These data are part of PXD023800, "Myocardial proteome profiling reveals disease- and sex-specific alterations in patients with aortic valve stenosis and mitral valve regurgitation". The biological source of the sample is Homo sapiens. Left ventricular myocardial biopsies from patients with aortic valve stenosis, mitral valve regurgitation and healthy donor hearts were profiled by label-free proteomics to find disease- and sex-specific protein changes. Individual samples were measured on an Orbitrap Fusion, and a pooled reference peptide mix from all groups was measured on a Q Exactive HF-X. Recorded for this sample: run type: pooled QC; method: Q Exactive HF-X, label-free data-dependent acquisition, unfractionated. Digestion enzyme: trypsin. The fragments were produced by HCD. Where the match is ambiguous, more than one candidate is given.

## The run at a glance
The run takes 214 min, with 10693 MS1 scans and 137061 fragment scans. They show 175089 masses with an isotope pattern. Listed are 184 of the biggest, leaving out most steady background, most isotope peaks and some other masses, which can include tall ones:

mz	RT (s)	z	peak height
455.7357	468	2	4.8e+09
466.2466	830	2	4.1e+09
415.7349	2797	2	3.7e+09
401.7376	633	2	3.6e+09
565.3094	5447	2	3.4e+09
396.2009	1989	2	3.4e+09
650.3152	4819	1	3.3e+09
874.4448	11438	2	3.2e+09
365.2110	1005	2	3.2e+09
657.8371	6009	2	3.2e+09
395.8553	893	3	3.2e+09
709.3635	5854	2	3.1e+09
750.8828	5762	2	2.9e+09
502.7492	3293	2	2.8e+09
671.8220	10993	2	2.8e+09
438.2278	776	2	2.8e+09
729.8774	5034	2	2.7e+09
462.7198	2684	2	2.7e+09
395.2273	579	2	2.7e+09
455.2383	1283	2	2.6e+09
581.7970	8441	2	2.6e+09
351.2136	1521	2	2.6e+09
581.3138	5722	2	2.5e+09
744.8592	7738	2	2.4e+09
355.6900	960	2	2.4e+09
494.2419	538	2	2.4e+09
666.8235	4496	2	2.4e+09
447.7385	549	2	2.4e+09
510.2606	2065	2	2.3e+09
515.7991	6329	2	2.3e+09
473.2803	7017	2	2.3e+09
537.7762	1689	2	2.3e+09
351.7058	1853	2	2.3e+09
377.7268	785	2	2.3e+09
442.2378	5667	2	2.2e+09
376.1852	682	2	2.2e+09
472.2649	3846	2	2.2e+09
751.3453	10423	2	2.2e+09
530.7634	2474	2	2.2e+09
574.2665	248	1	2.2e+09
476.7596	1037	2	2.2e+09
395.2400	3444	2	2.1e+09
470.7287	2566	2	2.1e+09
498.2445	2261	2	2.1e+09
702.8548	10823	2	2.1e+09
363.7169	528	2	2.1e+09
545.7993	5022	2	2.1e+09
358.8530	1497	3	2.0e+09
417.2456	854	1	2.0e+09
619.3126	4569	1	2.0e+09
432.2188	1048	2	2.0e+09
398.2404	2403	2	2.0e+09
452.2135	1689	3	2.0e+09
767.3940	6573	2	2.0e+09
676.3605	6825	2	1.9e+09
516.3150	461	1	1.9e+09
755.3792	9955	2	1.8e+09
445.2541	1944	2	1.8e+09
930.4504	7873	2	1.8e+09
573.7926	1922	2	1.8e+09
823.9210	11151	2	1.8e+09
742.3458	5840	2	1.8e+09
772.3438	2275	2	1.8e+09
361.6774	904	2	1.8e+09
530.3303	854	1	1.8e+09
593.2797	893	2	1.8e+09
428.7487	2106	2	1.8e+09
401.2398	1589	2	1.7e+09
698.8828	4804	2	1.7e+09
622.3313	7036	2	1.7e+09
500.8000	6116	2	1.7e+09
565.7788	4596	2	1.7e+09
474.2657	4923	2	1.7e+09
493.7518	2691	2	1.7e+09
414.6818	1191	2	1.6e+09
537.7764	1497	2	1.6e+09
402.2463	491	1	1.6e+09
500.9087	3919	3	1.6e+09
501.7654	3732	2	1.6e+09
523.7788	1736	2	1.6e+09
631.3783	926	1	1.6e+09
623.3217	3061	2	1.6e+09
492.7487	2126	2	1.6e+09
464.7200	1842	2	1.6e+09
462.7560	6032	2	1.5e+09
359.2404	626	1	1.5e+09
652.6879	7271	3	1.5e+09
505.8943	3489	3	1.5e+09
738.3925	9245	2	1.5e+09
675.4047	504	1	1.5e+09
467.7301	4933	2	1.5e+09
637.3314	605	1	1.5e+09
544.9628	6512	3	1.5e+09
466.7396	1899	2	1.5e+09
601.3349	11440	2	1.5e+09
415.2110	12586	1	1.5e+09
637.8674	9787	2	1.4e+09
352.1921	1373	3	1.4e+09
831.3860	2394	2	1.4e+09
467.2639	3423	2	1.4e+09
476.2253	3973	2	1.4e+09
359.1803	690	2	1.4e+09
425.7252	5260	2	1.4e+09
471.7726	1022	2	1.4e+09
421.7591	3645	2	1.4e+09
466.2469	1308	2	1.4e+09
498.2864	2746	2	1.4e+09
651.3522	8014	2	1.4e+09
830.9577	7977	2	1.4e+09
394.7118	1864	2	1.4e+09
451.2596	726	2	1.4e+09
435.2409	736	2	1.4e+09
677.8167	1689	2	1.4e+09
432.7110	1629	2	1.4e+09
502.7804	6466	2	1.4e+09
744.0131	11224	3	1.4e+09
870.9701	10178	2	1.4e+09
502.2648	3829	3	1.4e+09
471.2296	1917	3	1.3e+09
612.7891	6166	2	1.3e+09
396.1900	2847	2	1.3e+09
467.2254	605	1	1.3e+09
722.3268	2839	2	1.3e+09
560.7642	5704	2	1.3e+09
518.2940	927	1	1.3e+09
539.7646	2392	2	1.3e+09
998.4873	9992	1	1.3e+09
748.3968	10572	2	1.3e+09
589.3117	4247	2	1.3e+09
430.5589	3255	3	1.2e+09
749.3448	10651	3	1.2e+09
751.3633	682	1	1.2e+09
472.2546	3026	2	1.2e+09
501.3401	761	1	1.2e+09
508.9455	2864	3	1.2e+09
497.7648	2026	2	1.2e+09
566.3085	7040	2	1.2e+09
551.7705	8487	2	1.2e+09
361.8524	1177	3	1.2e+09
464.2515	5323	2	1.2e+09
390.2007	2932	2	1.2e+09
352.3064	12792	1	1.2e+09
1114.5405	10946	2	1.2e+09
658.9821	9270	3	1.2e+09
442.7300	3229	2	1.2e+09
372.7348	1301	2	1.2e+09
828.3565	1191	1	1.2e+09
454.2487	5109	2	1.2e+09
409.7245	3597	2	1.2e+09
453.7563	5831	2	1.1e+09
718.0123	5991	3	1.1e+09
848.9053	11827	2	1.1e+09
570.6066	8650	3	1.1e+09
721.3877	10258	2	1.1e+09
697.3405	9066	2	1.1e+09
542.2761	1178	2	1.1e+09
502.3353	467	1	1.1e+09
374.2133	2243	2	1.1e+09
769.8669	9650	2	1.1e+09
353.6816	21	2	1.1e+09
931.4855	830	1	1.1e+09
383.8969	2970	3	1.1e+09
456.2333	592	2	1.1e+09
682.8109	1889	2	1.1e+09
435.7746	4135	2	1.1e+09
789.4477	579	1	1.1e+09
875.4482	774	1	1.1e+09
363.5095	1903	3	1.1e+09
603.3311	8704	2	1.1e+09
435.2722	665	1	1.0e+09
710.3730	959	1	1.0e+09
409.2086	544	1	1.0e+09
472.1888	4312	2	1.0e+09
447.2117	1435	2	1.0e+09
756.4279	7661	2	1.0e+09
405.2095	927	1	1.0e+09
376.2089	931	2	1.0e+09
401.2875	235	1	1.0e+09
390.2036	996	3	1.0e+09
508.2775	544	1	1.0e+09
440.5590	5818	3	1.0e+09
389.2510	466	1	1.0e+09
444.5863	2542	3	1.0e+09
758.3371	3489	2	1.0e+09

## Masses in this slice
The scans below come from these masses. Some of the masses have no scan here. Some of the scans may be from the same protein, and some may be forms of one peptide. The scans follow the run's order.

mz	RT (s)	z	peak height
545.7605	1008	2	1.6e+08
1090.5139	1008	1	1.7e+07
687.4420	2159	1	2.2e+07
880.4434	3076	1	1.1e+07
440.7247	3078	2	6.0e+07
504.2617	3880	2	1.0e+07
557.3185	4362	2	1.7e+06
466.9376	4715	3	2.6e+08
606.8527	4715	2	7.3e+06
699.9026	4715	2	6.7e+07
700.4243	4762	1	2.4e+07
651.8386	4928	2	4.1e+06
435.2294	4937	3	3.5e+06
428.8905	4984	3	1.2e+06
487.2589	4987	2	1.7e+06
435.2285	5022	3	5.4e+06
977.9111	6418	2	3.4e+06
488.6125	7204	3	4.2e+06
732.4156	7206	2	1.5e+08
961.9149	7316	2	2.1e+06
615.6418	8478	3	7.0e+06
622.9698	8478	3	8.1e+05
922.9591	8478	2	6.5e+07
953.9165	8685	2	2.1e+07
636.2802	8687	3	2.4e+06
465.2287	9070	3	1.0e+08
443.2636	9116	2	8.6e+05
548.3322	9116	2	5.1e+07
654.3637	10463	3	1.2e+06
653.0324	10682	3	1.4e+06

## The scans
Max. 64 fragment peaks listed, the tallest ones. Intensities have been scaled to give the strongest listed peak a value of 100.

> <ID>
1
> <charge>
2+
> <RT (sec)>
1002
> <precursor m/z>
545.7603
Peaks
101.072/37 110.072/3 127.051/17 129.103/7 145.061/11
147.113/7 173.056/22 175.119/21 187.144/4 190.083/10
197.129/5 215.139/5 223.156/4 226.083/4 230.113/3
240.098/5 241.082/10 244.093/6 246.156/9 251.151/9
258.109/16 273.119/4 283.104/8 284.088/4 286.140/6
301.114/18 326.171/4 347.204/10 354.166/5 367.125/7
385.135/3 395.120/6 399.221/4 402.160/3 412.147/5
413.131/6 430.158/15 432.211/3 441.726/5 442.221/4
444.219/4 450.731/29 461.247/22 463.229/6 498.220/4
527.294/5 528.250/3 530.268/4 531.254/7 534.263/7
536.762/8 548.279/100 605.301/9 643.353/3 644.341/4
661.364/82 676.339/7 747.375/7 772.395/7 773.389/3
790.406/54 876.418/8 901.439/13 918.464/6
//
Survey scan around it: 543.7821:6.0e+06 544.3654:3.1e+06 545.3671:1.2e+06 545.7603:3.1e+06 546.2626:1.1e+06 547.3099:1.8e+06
Putative peptide: GDQELSNTAR
Est. probability: 99%
Fragment matches: 101.072 is Q immonium | 145.061 is a2 | 173.056 is b2 | 175.119 is y1 | 230.113 is internal QE-CO | 240.098 is internal QE-H2O | 244.093 is internal DQ | 246.156 is y2 | 258.109 is internal QE | 273.119 is a3 | 283.104 is b3-H2O | 284.088 is b3-NH3 | 301.114 is b3 | 347.204 is y3 | 402.160 is a4 | 412.147 is b4-H2O | 413.131 is b4-NH3 | 430.158 is b4 | 444.219 is y4-NH3 | 450.731 is y8-H2O(2+) | 461.247 is y4 | 530.268 is y5-H2O | 531.254 is y5-NH3 | 548.279 is y5 | 643.353 is y6-H2O | 644.341 is y6-NH3 | 661.364 is y6 | 772.395 is y7-H2O | 790.406 is y7 | 901.439 is y8-NH3 | 918.464 is y8

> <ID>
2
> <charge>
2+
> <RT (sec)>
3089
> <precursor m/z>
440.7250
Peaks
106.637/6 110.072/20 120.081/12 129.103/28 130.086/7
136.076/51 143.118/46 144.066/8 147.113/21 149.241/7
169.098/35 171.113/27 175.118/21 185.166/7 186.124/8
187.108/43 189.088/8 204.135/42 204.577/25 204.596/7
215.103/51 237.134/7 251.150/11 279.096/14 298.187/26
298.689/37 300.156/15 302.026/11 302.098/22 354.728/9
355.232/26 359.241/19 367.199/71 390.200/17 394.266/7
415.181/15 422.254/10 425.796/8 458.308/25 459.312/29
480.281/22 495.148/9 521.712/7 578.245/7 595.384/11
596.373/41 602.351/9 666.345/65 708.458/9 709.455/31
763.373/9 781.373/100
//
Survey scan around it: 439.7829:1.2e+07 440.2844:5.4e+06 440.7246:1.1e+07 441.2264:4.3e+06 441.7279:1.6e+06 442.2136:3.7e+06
Putative peptide: VDADIYGK
Est. probability: 99%
Fragment matches: 129.103 is y1-H2O | 130.086 is y1-NH3 | 136.076 is Y immonium | 147.113 is y1 | 186.124 is y2-H2O | 187.108 is a2 | 204.135 is y2 | 215.103 is b2 | 300.156 is internal ADI | 302.098 is internal DAD | 367.199 is y3 | 415.181 is internal DADI | 480.281 is y4 | 666.345 is y6 | 781.373 is y7

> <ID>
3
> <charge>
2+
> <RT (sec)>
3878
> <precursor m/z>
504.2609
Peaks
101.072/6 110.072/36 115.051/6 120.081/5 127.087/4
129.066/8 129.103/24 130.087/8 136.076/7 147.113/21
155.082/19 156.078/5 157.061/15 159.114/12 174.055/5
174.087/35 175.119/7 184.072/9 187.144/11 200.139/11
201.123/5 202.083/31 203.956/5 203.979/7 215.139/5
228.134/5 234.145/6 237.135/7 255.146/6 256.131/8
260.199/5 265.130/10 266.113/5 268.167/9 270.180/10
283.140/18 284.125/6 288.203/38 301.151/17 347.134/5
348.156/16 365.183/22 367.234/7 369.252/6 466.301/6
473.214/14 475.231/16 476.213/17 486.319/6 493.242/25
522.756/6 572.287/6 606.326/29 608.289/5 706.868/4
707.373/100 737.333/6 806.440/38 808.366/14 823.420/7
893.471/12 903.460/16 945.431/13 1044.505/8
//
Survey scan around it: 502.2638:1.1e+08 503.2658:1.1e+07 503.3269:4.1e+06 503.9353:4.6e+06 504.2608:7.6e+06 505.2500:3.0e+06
Putative peptide: NSVTLQW(+31.99)K
Est. probability: 90%
Fragment matches: 101.072 is Q immonium | 129.103 is y1-H2O | 130.087 is y1-NH3 | 147.113 is y1 | 174.087 is a2 | 184.072 is b2-H2O | 187.144 is internal TL-CO | 201.123 is internal VT | 202.083 is b2 | 215.139 is internal TL | 283.140 is b3-H2O | 284.125 is b3-NH3 | 301.151 is b3 | 347.134 is internal QW(+31.99) | 348.156 is y2-NH3 | 365.183 is y2 | 475.231 is y3-H2O | 476.213 is y3-NH3 | 493.242 is y3 | 606.326 is y4 | 707.373 is y5 | 806.440 is y6 | 893.471 is y7

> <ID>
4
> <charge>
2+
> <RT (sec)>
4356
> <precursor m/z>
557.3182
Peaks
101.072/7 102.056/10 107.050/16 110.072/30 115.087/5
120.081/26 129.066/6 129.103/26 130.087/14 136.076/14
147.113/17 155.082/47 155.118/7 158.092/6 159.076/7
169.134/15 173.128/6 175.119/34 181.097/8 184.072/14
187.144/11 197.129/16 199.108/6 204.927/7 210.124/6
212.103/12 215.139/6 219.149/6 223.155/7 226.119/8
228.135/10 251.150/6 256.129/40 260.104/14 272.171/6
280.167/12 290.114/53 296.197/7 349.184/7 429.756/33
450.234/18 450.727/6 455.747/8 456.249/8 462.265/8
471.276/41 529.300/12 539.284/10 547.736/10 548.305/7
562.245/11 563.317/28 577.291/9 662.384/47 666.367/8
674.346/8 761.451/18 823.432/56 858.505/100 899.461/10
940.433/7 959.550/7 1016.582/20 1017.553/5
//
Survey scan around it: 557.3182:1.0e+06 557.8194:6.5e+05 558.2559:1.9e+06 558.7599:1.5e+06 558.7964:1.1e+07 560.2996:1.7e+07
Putative peptide: PGTPVVTLSSR
Est. probability: 99%
Fragment matches: 155.082 is b2 | 158.092 is y1-NH3 | 159.076 is internal GT | 169.134 is internal PV-CO | 175.119 is y1 | 181.097 is internal TP-H2O | 187.144 is internal TL-CO | 197.129 is internal PV | 199.108 is internal TP | 215.139 is internal TL | 228.135 is a3 | 256.129 is b3 | 296.197 is internal PVV | 349.184 is y3 | 429.756 is y8(2+) | 462.265 is y4 | 471.276 is y9-H2O(2+) | 563.317 is y5 | 662.384 is y6 | 761.451 is y7 | 858.505 is y8 | 959.550 is y9 | 1016.582 is y10

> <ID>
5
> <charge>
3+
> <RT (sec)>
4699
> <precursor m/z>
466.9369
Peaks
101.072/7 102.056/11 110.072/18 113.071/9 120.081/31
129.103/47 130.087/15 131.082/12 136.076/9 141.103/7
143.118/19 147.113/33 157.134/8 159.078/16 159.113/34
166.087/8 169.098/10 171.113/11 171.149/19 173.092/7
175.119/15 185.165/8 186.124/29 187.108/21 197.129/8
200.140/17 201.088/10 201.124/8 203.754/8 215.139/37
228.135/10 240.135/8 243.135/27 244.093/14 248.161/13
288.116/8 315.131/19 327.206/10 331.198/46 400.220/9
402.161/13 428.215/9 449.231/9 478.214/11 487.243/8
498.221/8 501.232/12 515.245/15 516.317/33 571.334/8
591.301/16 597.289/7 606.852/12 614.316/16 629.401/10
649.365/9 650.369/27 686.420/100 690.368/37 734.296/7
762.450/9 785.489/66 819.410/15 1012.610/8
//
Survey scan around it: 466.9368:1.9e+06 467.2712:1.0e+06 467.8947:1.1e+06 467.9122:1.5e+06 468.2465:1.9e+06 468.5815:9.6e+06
Putative peptide: VSAENIVGIGKPSK
Est. probability: 99%
Fragment matches: 102.056 is E immonium | 129.103 is y1-H2O | 130.087 is y1-NH3 | 131.082 is internal SA-CO | 143.118 is internal GI-CO | 147.113 is y1 | 159.078 is internal SA | 159.113 is a2 | 169.098 is b2-H2O | 171.113 is internal GI | 173.092 is internal AE-CO | 186.124 is internal GK | 187.108 is b2 | 200.140 is internal NI-CO | 201.088 is internal AE | 228.135 is internal NI | 240.135 is b3-H2O | 244.093 is internal EN | 315.131 is internal AEN | 327.206 is internal NIV | 331.198 is y3 | 402.161 is internal SAEN | 428.215 is internal AENI | 501.232 is b5 | 516.317 is y5 | 571.334 is y11(2+) | 597.289 is b6-NH3 | 606.852 is y12(2+) | 614.316 is b6 | 629.401 is y6 | 650.369 is y13(2+) | 686.420 is y7 | 785.489 is y8 | 1012.610 is y10

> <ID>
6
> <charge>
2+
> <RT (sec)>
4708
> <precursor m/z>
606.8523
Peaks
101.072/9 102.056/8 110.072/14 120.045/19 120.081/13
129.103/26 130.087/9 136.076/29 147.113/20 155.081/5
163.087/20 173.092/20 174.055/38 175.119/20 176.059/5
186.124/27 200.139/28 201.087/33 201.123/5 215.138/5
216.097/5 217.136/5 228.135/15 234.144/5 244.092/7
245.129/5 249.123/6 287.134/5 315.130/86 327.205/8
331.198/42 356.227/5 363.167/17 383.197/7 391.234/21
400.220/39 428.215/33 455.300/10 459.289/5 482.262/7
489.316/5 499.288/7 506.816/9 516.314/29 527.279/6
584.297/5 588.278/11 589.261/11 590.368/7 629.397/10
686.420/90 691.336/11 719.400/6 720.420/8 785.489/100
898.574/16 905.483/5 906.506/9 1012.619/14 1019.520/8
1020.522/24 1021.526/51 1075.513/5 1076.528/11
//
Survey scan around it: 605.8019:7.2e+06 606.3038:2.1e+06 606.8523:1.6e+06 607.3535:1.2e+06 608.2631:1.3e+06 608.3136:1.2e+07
Compared with scan 5, the neutral mass is about 186.10 Da lighter. The two peak together, so the shorter may have broken off the longer in the ion source. Shared peaks include scan 5's y1, y3, y5, y6, y7, y8 and y10. Shifted by that mass: scan 5's b5 to 315.130 (b3 here), b6 to 428.215 (b4 here).
Putative peptide: AENIVGIGKPSK
Est. probability: 99%
Fragment matches: 102.056 is E immonium | 129.103 is y1-H2O | 130.087 is y1-NH3 | 147.113 is y1 | 173.092 is a2 | 186.124 is internal GK | 200.139 is internal NI-CO | 201.087 is b2 | 216.097 is internal EN-CO | 228.135 is internal NI | 234.144 is y2 | 244.092 is internal EN | 287.134 is a3 | 315.130 is b3 | 327.205 is internal NIV | 331.198 is y3 | 356.227 is internal GIGK | 400.220 is a4 | 428.215 is b4 | 459.289 is y4 | 499.288 is y5-NH3 | 506.816 is y10(2+) | 516.314 is y5 | 527.279 is b5 | 629.397 is y6 | 686.420 is y7 | 785.489 is y8 | 898.574 is y9 | 1012.619 is y10

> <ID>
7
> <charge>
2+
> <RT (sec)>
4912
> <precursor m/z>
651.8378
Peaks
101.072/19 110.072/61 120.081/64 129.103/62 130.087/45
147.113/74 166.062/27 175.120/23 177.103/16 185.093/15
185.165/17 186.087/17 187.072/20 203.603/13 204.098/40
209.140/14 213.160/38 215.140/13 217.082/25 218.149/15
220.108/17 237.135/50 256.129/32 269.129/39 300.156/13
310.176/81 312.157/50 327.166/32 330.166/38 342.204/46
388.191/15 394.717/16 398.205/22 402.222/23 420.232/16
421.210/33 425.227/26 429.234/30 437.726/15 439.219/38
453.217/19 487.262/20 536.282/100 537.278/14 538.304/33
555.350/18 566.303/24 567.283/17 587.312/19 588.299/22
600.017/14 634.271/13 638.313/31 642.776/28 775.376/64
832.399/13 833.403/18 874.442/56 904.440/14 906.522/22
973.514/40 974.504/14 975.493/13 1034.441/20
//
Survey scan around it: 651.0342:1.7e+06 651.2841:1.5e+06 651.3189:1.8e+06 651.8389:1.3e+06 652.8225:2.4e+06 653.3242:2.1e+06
Putative peptide: DTIVVHAGESFK
Est. probability: 99%
Fragment matches: 110.072 is H immonium | 120.081 is F immonium | 129.103 is y1-H2O | 130.087 is y1-NH3 | 147.113 is y1 | 217.082 is b2 | 312.157 is b3-H2O | 330.166 is b3 | 388.191 is y7(2+) | 429.234 is b4 | 437.726 is y8(2+) | 487.262 is y9(2+) | 567.283 is y5 | 638.313 is y6 | 775.376 is y7 | 874.442 is y8 | 973.514 is y9

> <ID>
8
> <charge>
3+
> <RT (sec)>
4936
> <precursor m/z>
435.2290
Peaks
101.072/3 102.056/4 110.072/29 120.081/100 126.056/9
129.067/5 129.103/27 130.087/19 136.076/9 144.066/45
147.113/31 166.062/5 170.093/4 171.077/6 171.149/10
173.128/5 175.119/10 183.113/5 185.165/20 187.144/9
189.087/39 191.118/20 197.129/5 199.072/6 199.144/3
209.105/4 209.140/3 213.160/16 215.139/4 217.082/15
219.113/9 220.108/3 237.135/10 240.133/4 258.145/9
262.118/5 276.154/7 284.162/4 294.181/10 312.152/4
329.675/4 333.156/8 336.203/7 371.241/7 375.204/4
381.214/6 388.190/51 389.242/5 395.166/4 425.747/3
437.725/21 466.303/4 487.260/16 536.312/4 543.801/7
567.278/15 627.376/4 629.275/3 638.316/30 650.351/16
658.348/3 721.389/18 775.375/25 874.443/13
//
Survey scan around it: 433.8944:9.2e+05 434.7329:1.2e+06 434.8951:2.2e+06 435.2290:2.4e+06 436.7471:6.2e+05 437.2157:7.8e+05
Putative peptide: DTIVVHAGESFK via the M+1 peak
Est. probability: 99%
Fragment matches: 101.072 is internal AG-CO | 102.056 is E immonium | 110.072 is H immonium | 120.081 is F immonium | 129.067 is internal AG | 129.103 is y1-H2O | 130.087 is y1-NH3 | 147.113 is y1 | 171.149 is internal VV-CO | 185.165 is internal IV-CO | 187.144 is internal TI-CO | 189.087 is a2 | 197.129 is internal TI-H2O | 199.072 is b2-H2O | 199.144 is internal VV | 209.105 is internal HA | 209.140 is internal VH-CO | 213.160 is internal IV | 215.139 is internal TI | 217.082 is b2 | 237.135 is internal VH | 294.181 is y2 | 312.152 is b3-H2O | 336.203 is internal VVH | 381.214 is y3 | 388.190 is y7(2+) | 395.166 is internal HAGE | 437.725 is y8(2+) | 487.260 is y9(2+) | 543.801 is y10(2+) | 567.278 is y5 | 638.316 is y6 | 775.375 is y7 | 874.443 is y8

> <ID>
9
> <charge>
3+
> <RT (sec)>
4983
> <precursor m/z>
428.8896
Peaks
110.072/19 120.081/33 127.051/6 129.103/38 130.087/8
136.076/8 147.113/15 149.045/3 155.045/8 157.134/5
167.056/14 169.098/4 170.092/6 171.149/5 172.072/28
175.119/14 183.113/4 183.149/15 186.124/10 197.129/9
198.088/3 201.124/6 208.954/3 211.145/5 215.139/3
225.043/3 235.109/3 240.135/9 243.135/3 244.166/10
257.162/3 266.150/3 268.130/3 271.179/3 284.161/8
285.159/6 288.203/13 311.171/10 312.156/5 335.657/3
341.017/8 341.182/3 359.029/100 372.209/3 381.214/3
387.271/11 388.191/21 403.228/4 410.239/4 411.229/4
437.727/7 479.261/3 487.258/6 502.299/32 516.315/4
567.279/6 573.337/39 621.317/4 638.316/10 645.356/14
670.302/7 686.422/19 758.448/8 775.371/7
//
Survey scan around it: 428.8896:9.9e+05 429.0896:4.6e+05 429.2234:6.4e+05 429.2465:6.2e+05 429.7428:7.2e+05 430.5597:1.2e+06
Putative peptide: D(-18.01)TIVVHAGESFK
Est. probability: 45%
Other candidates: DT(-18.01)IVVHAGESFK (40%)
The site of the modification is ambiguous.
Fragment matches (first sequence): 110.072 is H immonium | 120.081 is F immonium | 129.103 is y1-H2O | 130.087 is y1-NH3 | 147.113 is y1 | 284.161 is a3 | 312.156 is b3 | 381.214 is y3 | 388.191 is y7(2+) | 411.229 is b4 | 437.727 is y8(2+) | 487.258 is y9(2+) | 567.279 is y5 | 638.316 is y6 | 775.371 is y7

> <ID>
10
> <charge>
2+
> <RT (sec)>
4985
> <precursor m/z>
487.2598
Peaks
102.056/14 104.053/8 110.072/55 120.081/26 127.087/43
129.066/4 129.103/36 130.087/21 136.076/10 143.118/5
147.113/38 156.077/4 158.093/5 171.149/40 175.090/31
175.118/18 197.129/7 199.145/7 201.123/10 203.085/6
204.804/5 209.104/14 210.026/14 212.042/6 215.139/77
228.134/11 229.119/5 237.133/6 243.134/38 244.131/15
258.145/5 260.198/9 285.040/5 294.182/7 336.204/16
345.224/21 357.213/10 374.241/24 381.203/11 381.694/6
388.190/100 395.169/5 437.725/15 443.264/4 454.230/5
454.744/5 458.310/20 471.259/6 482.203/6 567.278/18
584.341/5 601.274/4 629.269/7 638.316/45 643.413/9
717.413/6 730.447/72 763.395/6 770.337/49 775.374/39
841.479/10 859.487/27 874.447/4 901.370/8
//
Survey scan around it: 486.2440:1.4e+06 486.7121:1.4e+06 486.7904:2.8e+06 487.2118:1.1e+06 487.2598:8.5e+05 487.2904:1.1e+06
Relative to scan 7, this peptide measures about 329.16 Da lighter. Recurring here: that scan's y1, y5, y6, y7, y7(2+), y8 and y8(2+).
Putative peptide: VVHAGESFK
Est. probability: 99%
Fragment matches: 102.056 is E immonium | 110.072 is H immonium | 120.081 is F immonium | 129.103 is y1-H2O | 130.087 is y1-NH3 | 147.113 is y1 | 171.149 is a2 | 199.145 is b2 | 294.182 is y2 | 336.204 is b3 | 388.190 is y7(2+) | 395.169 is internal HAGE | 437.725 is y8(2+) | 567.278 is y5 | 638.316 is y6 | 775.374 is y7 | 874.447 is y8

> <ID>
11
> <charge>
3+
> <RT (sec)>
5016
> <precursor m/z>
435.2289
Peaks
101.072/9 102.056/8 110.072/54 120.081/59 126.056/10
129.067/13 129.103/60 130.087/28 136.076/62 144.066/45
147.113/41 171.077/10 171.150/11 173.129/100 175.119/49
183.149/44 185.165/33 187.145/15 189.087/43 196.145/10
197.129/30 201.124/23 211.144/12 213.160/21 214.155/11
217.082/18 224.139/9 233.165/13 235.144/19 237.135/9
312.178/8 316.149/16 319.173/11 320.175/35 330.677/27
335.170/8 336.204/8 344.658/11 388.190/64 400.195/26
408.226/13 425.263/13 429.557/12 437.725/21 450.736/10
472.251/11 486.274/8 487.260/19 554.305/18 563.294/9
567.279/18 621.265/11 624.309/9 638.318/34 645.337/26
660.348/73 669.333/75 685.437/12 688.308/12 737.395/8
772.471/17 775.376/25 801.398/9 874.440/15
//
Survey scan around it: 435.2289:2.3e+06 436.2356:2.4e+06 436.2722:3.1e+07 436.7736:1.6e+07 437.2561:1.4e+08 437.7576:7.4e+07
Putative peptide: DTIVVHAGESFK via the M+1 peak
Est. probability: 99%
Fragment matches: 102.056 is E immonium | 110.072 is H immonium | 120.081 is F immonium | 129.103 is y1-H2O | 130.087 is y1-NH3 | 147.113 is y1 | 189.087 is a2 | 217.082 is b2 | 336.204 is internal VVH | 388.190 is y7(2+) | 437.725 is y8(2+) | 487.260 is y9(2+) | 567.279 is y5 | 638.318 is y6 | 775.376 is y7 | 874.440 is y8

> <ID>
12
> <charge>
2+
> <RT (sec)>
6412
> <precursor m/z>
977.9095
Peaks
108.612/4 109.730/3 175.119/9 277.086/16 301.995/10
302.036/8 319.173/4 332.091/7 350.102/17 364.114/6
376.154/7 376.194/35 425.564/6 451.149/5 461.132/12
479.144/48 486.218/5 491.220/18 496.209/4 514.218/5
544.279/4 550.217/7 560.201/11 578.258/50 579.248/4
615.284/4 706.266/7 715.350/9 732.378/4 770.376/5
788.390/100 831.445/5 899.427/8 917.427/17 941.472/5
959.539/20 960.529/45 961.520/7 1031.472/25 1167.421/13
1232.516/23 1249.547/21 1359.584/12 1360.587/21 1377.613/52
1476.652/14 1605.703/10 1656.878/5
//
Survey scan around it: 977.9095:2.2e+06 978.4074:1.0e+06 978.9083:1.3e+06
Putative peptide: DSM(+15.99)EVQW(+31.99)NEPISDGGSR
Est. probability: 90%
Fragment matches: 175.119 is y1 | 277.086 is internal M(+15.99)E | 319.173 is y3 | 332.091 is b3-H2O | 350.102 is b3 | 364.114 is internal SM(+15.99)E | 376.154 is internal M(+15.99)EV | 376.194 is y4 | 451.149 is a4 | 461.132 is b4-H2O | 479.144 is b4 | 491.220 is y5 | 514.218 is b5-CH4SO | 560.201 is b5-H2O | 578.258 is y6 | 706.266 is b6 | 770.376 is y8-H2O | 788.390 is y8 | 899.427 is y9-H2O | 917.427 is y9 | 1031.472 is y10 | 1167.421 is b9 | 1232.516 is y11-NH3 | 1249.547 is y11 | 1359.584 is y12-H2O | 1360.587 is y12-NH3 | 1377.613 is y12 | 1476.652 is y13 | 1605.703 is y14

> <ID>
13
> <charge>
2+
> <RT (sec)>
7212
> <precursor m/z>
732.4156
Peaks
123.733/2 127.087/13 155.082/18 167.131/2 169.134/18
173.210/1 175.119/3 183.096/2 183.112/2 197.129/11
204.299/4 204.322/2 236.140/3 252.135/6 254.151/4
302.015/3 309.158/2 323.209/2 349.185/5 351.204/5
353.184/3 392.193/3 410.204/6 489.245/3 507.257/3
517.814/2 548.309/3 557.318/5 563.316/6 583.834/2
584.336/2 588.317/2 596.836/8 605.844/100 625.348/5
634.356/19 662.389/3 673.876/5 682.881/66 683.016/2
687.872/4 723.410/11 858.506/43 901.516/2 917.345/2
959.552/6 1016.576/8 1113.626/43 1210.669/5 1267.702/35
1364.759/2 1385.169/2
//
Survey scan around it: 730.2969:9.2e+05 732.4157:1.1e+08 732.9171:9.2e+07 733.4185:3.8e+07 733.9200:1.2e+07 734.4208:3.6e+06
Against scan 4, the neutral mass is about 350.19 Da heavier. Shared peaks include scan 4's y1, y3, y5, y6, y8, y9 and y10.
Putative peptide: VPGPPGTPVVTLSSR
Est. probability: 99%
Fragment matches: 127.087 is internal PG-CO | 155.082 is internal PG | 169.134 is a2 | 175.119 is y1 | 197.129 is b2 | 236.140 is b3-H2O | 252.135 is internal PGP | 254.151 is b3 | 309.158 is internal GPPG | 323.209 is a4 | 349.185 is y3 | 351.204 is b4 | 353.184 is internal PPGT | 507.257 is internal PGPPGT | 548.309 is y11-H2O(2+) | 557.318 is y11(2+) | 563.316 is y5 | 588.317 is b7-H2O | 596.836 is y12-H2O(2+) | 605.844 is y12(2+) | 625.348 is y13-H2O(2+) | 634.356 is y13(2+) | 662.389 is y6 | 673.876 is y14-H2O(2+) | 682.881 is y14(2+) | 723.410 is p-H2O(2+) | 858.506 is y8 | 901.516 is b10 | 959.552 is y9 | 1016.576 is y10 | 1113.626 is y11 | 1267.702 is y13 | 1364.759 is y14

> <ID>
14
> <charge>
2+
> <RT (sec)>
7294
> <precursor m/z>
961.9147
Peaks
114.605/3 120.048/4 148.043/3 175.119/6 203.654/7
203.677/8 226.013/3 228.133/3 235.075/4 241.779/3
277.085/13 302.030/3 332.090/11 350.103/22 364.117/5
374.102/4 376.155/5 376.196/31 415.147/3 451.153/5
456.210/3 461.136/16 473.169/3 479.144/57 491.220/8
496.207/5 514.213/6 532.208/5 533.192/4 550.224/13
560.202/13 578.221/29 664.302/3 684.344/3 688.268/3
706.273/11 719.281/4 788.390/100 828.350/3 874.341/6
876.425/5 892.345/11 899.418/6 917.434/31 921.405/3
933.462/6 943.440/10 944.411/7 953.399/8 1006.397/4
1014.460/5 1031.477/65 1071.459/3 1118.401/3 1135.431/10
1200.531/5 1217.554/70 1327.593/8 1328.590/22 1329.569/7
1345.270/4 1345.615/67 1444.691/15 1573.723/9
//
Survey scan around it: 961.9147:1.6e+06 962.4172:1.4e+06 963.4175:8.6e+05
Compared with scan 12, this peptide measures about 31.99 Da lighter. The peaks in common include that scan's b4, b6, y1, y4, y5, y8, y9 and y10. Moved by the same mass: scan 12's b9 to 1135.431, y11 to 1217.554, y12 to 1345.615, y13 to 1444.691, y14 to 1573.723.
Putative peptide: DSM(+15.99)EVQWNEPISDGGSR
Est. probability: 99%
Fragment matches: 175.119 is y1 | 228.133 is internal VQ | 235.075 is internal SM(+15.99) | 277.085 is internal M(+15.99)E | 332.090 is b3-H2O | 350.103 is b3 | 364.117 is internal SM(+15.99)E | 376.155 is internal M(+15.99)EV | 376.196 is y4 | 415.147 is b4-CH4SO | 451.153 is a4 | 461.136 is b4-H2O | 479.144 is b4 | 491.220 is y5 | 514.213 is b5-CH4SO | 560.202 is b5-H2O | 578.221 is b5 | 664.302 is y12-H2O(2+) | 688.268 is b6-H2O | 706.273 is b6 | 788.390 is y8 | 828.350 is b7-CH4SO | 874.341 is b7-H2O | 892.345 is b7 | 899.418 is y9-H2O | 917.434 is y9 | 953.399 is p-NH3(2+) | 1006.397 is b8 | 1014.460 is y10-NH3 | 1031.477 is y10 | 1118.401 is b9-NH3 | 1135.431 is b9 | 1200.531 is y11-NH3 | 1217.554 is y11 | 1327.593 is y12-H2O | 1328.590 is y12-NH3 | 1345.615 is y12 | 1444.691 is y13 | 1573.723 is y14

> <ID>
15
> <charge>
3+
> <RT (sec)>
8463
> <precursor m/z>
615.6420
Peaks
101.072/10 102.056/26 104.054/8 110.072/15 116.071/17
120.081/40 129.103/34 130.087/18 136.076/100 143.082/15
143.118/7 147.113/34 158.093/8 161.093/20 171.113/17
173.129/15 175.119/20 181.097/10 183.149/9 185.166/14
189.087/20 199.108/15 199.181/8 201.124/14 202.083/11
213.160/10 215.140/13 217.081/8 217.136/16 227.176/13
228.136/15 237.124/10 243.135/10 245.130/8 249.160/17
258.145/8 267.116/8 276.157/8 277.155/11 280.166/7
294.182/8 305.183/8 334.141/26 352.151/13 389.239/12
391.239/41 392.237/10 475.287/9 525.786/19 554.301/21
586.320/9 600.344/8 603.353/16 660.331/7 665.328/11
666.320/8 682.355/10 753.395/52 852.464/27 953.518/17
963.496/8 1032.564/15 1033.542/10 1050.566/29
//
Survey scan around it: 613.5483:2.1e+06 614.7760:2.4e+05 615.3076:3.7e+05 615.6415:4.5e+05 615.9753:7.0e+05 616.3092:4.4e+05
Putative peptide: STYLNSEPTVAQYPFK
Est. probability: 99%
Fragment matches: 101.072 is Q immonium | 102.056 is E immonium | 120.081 is F immonium | 129.103 is y1-H2O | 130.087 is y1-NH3 | 136.076 is Y immonium | 143.118 is internal VA-CO | 147.113 is y1 | 161.093 is a2 | 171.113 is internal VA | 173.129 is internal TV-CO | 181.097 is internal PT-H2O | 189.087 is b2 | 199.108 is internal PT | 201.124 is internal TV | 202.083 is internal NS | 217.081 is internal SE | 217.136 is internal PF-CO | 228.136 is internal LN | 245.130 is internal PF | 277.155 is y2-NH3 | 294.182 is y2 | 334.141 is b3-H2O | 352.151 is b3 | 391.239 is y3 | 525.786 is y9(2+) | 554.301 is y4 | 665.328 is y5-NH3 | 682.355 is y5 | 753.395 is y6 | 852.464 is y7 | 953.518 is y8 | 1032.564 is y9-H2O | 1033.542 is y9-NH3 | 1050.566 is y9

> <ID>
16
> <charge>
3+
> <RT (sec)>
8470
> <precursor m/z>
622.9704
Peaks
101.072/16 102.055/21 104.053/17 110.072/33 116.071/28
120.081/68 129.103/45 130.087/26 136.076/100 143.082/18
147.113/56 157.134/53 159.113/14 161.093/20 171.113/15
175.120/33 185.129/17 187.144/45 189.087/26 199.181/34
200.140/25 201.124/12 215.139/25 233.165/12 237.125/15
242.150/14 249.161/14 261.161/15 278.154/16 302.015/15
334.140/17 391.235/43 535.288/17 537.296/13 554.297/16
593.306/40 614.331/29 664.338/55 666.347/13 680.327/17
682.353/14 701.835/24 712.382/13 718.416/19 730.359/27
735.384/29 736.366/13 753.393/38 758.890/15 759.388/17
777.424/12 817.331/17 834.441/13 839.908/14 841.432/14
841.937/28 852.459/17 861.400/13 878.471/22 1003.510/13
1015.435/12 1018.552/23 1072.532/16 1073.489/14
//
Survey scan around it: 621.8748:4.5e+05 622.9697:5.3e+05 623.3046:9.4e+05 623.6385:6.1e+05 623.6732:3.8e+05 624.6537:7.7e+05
Relative to scan 15, the neutral mass is about 21.99 Da heavier. Shared peaks include scan 15's b2, y1, y3, y4, y5, y6 and y7.
Putative peptide: STYLNSEPTVAQYPFK plus a sodium ion in place of a proton (+21.982 Da), site not determined
Est. probability: 90%
Fragment matches: 101.072 is Q immonium | 120.081 is F immonium | 129.103 is y1-H2O | 130.087 is y1-NH3 | 136.076 is Y immonium | 147.113 is y1 | 161.093 is a2 | 189.087 is b2 | 334.140 is b3-H2O | 391.235 is y3 | 554.297 is y4 | 682.353 is y5 | 701.835 is y12(2+) | 736.366 is y6-NH3 | 753.393 is y6 | 817.331 is b7 | 839.908 is y14(2+) | 852.459 is y7 | 1015.435 is b9

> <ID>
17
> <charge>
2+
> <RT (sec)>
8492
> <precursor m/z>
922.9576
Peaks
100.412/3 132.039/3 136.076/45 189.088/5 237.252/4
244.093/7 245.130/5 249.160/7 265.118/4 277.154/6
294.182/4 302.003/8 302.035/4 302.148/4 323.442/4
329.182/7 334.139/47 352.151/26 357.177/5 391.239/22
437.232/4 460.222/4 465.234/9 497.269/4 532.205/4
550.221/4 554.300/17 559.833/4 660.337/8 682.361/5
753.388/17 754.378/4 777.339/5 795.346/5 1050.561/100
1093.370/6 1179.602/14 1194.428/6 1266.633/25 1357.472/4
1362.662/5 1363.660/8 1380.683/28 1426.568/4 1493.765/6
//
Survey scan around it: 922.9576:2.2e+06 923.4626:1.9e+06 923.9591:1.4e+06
Same neutral mass as scan 15, at another charge and at about the same time. Recurring here: that scan's b2, b3, y2, y3, y4, y5, y6 and y9.
Putative peptide: STYLNSEPTVAQYPFK
Est. probability: 99%
Fragment matches: 136.076 is Y immonium | 189.088 is b2 | 245.130 is internal PF | 265.118 is internal TY | 277.154 is y2-NH3 | 294.182 is y2 | 334.139 is b3-H2O | 352.151 is b3 | 391.239 is y3 | 460.222 is internal AQYP | 465.234 is b4 | 497.269 is internal PTVAQ | 554.300 is y4 | 660.337 is internal PTVAQY | 682.361 is y5 | 753.388 is y6 | 777.339 is b7-H2O | 795.346 is b7 | 1050.561 is y9 | 1179.602 is y10 | 1266.633 is y11 | 1362.662 is y12-H2O | 1363.660 is y12-NH3 | 1380.683 is y12 | 1493.765 is y13

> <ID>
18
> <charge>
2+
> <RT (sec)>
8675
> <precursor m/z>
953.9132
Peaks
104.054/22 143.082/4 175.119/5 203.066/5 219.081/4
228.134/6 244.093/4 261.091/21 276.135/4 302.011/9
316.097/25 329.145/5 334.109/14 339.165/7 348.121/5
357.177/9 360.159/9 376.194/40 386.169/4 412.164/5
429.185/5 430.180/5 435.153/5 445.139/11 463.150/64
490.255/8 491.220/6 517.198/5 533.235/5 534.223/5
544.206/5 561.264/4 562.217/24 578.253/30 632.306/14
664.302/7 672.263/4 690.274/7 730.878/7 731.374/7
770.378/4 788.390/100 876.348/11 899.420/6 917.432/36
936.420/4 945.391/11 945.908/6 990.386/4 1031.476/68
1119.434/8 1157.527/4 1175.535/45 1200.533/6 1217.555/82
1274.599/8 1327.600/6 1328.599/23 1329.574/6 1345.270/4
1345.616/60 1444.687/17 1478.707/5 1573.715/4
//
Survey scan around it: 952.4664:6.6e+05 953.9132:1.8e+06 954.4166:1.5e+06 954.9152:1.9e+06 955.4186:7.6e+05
Against scan 14, the neutral mass is about 16.00 Da lighter. Shared peaks include that scan's y5, y8, y9, y10, y11, y12, y13 and y14. Shifted by that mass: that scan's b3 to 334.109, b4 to 463.150, b5 to 562.217, b6 to 690.274, b7 to 876.348.
Putative peptide: DSMEVQWNEPISDGGSR
Est. probability: 99%
Fragment matches: 104.054 is M immonium | 175.119 is y1 | 203.066 is b2 | 219.081 is internal SM | 228.134 is internal VQ | 244.093 is internal NE | 261.091 is internal ME | 316.097 is b3-H2O | 334.109 is b3 | 339.165 is internal EVQ-H2O | 348.121 is internal SME | 357.177 is internal EVQ | 360.159 is internal MEV | 376.194 is y4 | 429.185 is internal QWN | 435.153 is a4 | 445.139 is b4-H2O | 463.150 is b4 | 491.220 is y5 | 534.223 is a5 | 544.206 is b5-H2O | 562.217 is b5 | 578.253 is y6 | 664.302 is y12-H2O(2+) | 672.263 is b6-H2O | 690.274 is b6 | 770.378 is y8-H2O | 788.390 is y8 | 876.348 is b7 | 899.420 is y9-H2O | 917.432 is y9 | 945.391 is p-NH3(2+) | 1031.476 is y10 | 1119.434 is b9 | 1200.533 is y11-NH3 | 1217.555 is y11 | 1327.600 is y12-H2O | 1328.599 is y12-NH3 | 1329.574 is b11 | 1345.616 is y12 | 1444.687 is y13 | 1573.715 is y14

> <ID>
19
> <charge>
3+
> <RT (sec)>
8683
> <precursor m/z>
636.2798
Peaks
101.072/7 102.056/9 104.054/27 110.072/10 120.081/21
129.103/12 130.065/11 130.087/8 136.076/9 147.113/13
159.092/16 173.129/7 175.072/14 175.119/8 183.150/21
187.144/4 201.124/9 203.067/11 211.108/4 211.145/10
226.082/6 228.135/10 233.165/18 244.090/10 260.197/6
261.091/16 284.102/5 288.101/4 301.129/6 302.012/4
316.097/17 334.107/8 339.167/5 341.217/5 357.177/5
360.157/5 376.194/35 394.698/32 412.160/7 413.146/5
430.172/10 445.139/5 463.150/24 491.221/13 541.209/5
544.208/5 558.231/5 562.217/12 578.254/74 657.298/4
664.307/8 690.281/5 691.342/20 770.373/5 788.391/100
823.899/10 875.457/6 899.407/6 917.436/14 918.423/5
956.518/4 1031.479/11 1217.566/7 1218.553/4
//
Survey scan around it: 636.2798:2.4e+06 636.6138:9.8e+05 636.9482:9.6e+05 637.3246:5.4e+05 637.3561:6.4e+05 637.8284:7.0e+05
Same neutral mass as scan 18, in a different charge state and at about the same time. Shared peaks include scan 18's y1, y4, y5, y6, y8, y9, y10 and y11.
Putative peptide: DSMEVQWNEPISDGGSR
Est. probability: 99%
Fragment matches: 101.072 is Q immonium | 102.056 is E immonium | 104.054 is M immonium | 159.092 is W immonium | 173.129 is internal IS-CO | 175.072 is a2 | 175.119 is y1 | 183.150 is internal PI-CO | 201.124 is internal IS | 203.067 is b2 | 211.145 is internal PI | 228.135 is internal VQ | 261.091 is internal ME | 301.129 is internal WN | 316.097 is b3-H2O | 334.107 is b3 | 339.167 is internal EVQ-H2O | 357.177 is internal EVQ | 360.157 is internal MEV | 376.194 is y4 | 394.698 is y8(2+) | 412.160 is internal WNE-H2O | 430.172 is internal WNE | 445.139 is b4-H2O | 463.150 is b4 | 491.221 is y5 | 544.208 is b5-H2O | 558.231 is internal QWNE | 562.217 is b5 | 578.254 is y6 | 664.307 is y12-H2O(2+) | 690.281 is b6 | 691.342 is y7 | 770.373 is y8-H2O | 788.391 is y8 | 917.436 is y9 | 1031.479 is y10 | 1217.566 is y11

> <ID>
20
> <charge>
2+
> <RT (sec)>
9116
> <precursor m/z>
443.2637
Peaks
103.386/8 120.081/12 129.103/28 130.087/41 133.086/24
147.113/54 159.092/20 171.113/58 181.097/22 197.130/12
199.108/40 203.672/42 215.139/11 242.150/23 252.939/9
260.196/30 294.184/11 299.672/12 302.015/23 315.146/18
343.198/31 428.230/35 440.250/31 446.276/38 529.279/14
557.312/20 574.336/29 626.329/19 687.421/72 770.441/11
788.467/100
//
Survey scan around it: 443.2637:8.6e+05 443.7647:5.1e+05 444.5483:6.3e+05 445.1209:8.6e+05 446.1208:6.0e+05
Putative peptide: PTIQWIK
Est. probability: 99%
Fragment matches: 129.103 is y1-H2O | 130.087 is y1-NH3 | 147.113 is y1 | 159.092 is W immonium | 171.113 is a2 | 181.097 is b2-H2O | 197.130 is internal TI-H2O | 199.108 is b2 | 215.139 is internal TI | 242.150 is internal IQ | 260.196 is y2 | 294.184 is b3-H2O | 315.146 is internal QW | 343.198 is internal TIQ | 428.230 is internal IQW | 440.250 is b4 | 446.276 is y3 | 529.279 is internal TIQW | 557.312 is y4-NH3 | 574.336 is y4 | 626.329 is b5 | 687.421 is y5 | 788.467 is y6

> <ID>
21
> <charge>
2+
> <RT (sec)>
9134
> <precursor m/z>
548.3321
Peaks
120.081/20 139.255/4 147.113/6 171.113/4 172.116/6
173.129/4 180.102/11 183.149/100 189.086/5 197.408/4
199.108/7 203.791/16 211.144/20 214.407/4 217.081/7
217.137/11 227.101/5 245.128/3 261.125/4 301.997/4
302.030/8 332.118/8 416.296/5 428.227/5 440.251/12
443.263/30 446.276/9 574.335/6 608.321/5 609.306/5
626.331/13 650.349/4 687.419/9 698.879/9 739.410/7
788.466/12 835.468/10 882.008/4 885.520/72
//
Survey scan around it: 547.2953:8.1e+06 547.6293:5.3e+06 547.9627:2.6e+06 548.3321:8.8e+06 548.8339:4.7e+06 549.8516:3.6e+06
Compared with scan 20, the neutral mass is about 210.14 Da heavier. The two peak together, so the shorter may have broken off the longer in the ion source. Recurring here: scan 20's y1, y3, y4, y5 and y6.
Putative peptide: PIPTIQWIK
Est. probability: 99%
Fragment matches: 147.113 is y1 | 171.113 is internal PT-CO | 183.149 is a2 | 199.108 is internal PT | 211.144 is b2 | 428.227 is internal IQW | 440.251 is internal PTIQ | 443.263 is y7(2+) | 446.276 is y3 | 574.335 is y4 | 626.331 is internal PTIQW | 687.419 is y5 | 739.410 is internal PTIQWI | 788.466 is y6 | 885.520 is y7

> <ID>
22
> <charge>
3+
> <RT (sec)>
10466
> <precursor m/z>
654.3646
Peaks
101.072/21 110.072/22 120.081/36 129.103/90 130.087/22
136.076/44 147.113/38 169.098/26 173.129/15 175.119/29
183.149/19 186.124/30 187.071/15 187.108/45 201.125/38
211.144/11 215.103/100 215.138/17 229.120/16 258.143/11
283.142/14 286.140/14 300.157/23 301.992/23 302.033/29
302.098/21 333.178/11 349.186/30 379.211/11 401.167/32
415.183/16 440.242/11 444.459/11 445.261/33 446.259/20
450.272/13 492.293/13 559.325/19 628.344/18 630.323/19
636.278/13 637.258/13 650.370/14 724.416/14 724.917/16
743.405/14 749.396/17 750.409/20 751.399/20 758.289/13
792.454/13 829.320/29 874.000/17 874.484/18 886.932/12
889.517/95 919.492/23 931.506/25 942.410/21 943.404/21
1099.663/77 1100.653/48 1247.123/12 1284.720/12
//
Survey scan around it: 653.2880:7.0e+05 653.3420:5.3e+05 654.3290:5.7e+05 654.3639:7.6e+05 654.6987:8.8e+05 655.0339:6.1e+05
Putative peptide: VDADIYGKPIPTIQW(+3.99)IK
Est. probability: 90%
Fragment matches: 101.072 is Q immonium | 129.103 is y1-H2O | 130.087 is y1-NH3 | 136.076 is Y immonium | 147.113 is y1 | 187.108 is a2 | 215.103 is b2 | 258.143 is a3 | 286.140 is b3 | 300.157 is internal ADI | 302.098 is internal DAD | 349.186 is internal YGK | 401.167 is b4 | 415.183 is internal DADI | 445.261 is y7(2+) | 450.272 is y3 | 630.323 is internal PTIQW(+3.99) | 724.416 is y12(2+) | 724.917 is y12(2+) M+1 | 743.405 is internal PTIQW(+3.99)I | 792.454 is y6 | 874.000 is y15(2+) | 889.517 is y7 | 931.506 is y16(2+) | 1099.663 is y9

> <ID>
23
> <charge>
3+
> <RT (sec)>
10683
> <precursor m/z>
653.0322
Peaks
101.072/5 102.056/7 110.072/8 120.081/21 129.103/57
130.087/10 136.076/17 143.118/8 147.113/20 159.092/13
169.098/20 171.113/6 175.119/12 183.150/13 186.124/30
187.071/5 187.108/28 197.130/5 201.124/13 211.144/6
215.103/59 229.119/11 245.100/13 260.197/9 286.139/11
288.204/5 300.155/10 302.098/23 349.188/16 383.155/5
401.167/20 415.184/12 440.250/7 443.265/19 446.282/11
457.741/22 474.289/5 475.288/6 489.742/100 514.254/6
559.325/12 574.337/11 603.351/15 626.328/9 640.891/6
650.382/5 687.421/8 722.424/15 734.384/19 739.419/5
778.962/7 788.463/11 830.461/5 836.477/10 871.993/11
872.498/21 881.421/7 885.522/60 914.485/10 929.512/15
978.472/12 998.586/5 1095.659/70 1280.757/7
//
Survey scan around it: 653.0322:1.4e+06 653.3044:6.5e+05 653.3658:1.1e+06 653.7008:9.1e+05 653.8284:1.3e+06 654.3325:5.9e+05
Against scan 22, the neutral mass is about 4.00 Da lighter. Recurring here: that scan's b2, b3, b4 and y1. Shifted by that mass, divided by the ion's charge: that scan's y3 to 446.282, y6 to 788.463, y7 to 885.522, y7(2+) to 443.265, y9 to 1095.659.
Putative peptide: VDADIYGKPIPTIQWIK
Est. probability: 99%
Fragment matches: 101.072 is Q immonium | 129.103 is y1-H2O | 130.087 is y1-NH3 | 136.076 is Y immonium | 147.113 is y1 | 159.092 is W immonium | 183.150 is internal PI-CO | 186.124 is internal GK | 187.071 is internal DA | 187.108 is a2 | 201.124 is internal DI-CO | 211.144 is internal PI | 215.103 is b2 | 229.119 is internal DI | 260.197 is y2 | 286.139 is b3 | 300.155 is internal ADI | 302.098 is internal DAD | 349.188 is internal YGK | 383.155 is b4-H2O | 401.167 is b4 | 415.184 is internal DADI | 440.250 is internal PTIQ | 443.265 is y7(2+) | 446.282 is y3 | 514.254 is b5 | 574.337 is y4 | 626.328 is internal PTIQW | 640.891 is y11(2+) | 687.421 is y5 | 722.424 is y12(2+) | 739.419 is internal PTIQWI | 778.962 is y13(2+) | 788.463 is y6 | 836.477 is y14(2+) | 871.993 is y15(2+) | 872.498 is y15(2+) M+1 | 885.522 is y7 | 929.512 is y16(2+) | 1095.659 is y9

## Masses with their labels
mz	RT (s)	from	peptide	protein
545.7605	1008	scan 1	GDQELSNTAR	TTN
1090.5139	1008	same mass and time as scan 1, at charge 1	GDQELSNTAR	TTN
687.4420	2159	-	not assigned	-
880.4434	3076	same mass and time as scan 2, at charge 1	VDADIYGK	TTN
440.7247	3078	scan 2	VDADIYGK	TTN
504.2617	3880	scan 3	NSVTLQW(+31.99)K	TTN
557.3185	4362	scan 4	PGTPVVTLSSR	TTN
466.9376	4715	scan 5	VSAENIVGIGKPSK	TTN
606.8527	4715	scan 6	AENIVGIGKPSK	TTN
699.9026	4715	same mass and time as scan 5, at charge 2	VSAENIVGIGKPSK	TTN
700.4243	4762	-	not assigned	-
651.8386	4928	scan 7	DTIVVHAGESFK	TTN
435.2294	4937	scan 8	DTIVVHAGESFK via the M+1 peak	TTN
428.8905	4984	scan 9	D(-18.01)TIVVHAGESFK (site uncertain)	TTN
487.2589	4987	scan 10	VVHAGESFK	TTN
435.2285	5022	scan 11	DTIVVHAGESFK via the M+1 peak	TTN
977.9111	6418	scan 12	DSM(+15.99)EVQW(+31.99)NEPISDGGSR	TTN
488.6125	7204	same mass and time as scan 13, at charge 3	VPGPPGTPVVTLSSR	TTN
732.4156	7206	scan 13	VPGPPGTPVVTLSSR	TTN
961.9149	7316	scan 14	DSM(+15.99)EVQWNEPISDGGSR	TTN
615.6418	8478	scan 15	STYLNSEPTVAQYPFK	TTN
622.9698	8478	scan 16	STYLNSEPTVAQYPFK with a sodium ion in place of a proton (+21.982 Da); the site is not settled	TTN
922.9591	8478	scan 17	STYLNSEPTVAQYPFK	TTN
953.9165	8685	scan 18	DSMEVQWNEPISDGGSR	TTN
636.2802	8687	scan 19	DSMEVQWNEPISDGGSR	TTN
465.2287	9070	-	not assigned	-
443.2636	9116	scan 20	PTIQWIK	TTN
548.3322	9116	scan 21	PIPTIQWIK	TTN
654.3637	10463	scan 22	VDADIYGKPIPTIQW(+3.99)IK	TTN
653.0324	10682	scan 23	VDADIYGKPIPTIQWIK	TTN

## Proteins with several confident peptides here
- Scans 1, 2, 3, 4, 5, 6, 7, 8, 9, 10, 11, 12, 13, 14, 15, 16, 17, 18, 19, 20, 21, 22 and 23: 14 peptides of Titin (TTN, Q8WZ42). These scans cover residues 23251-23298, 23342-23355, 23380-23387 and 23478-23516 of its 34350 residues.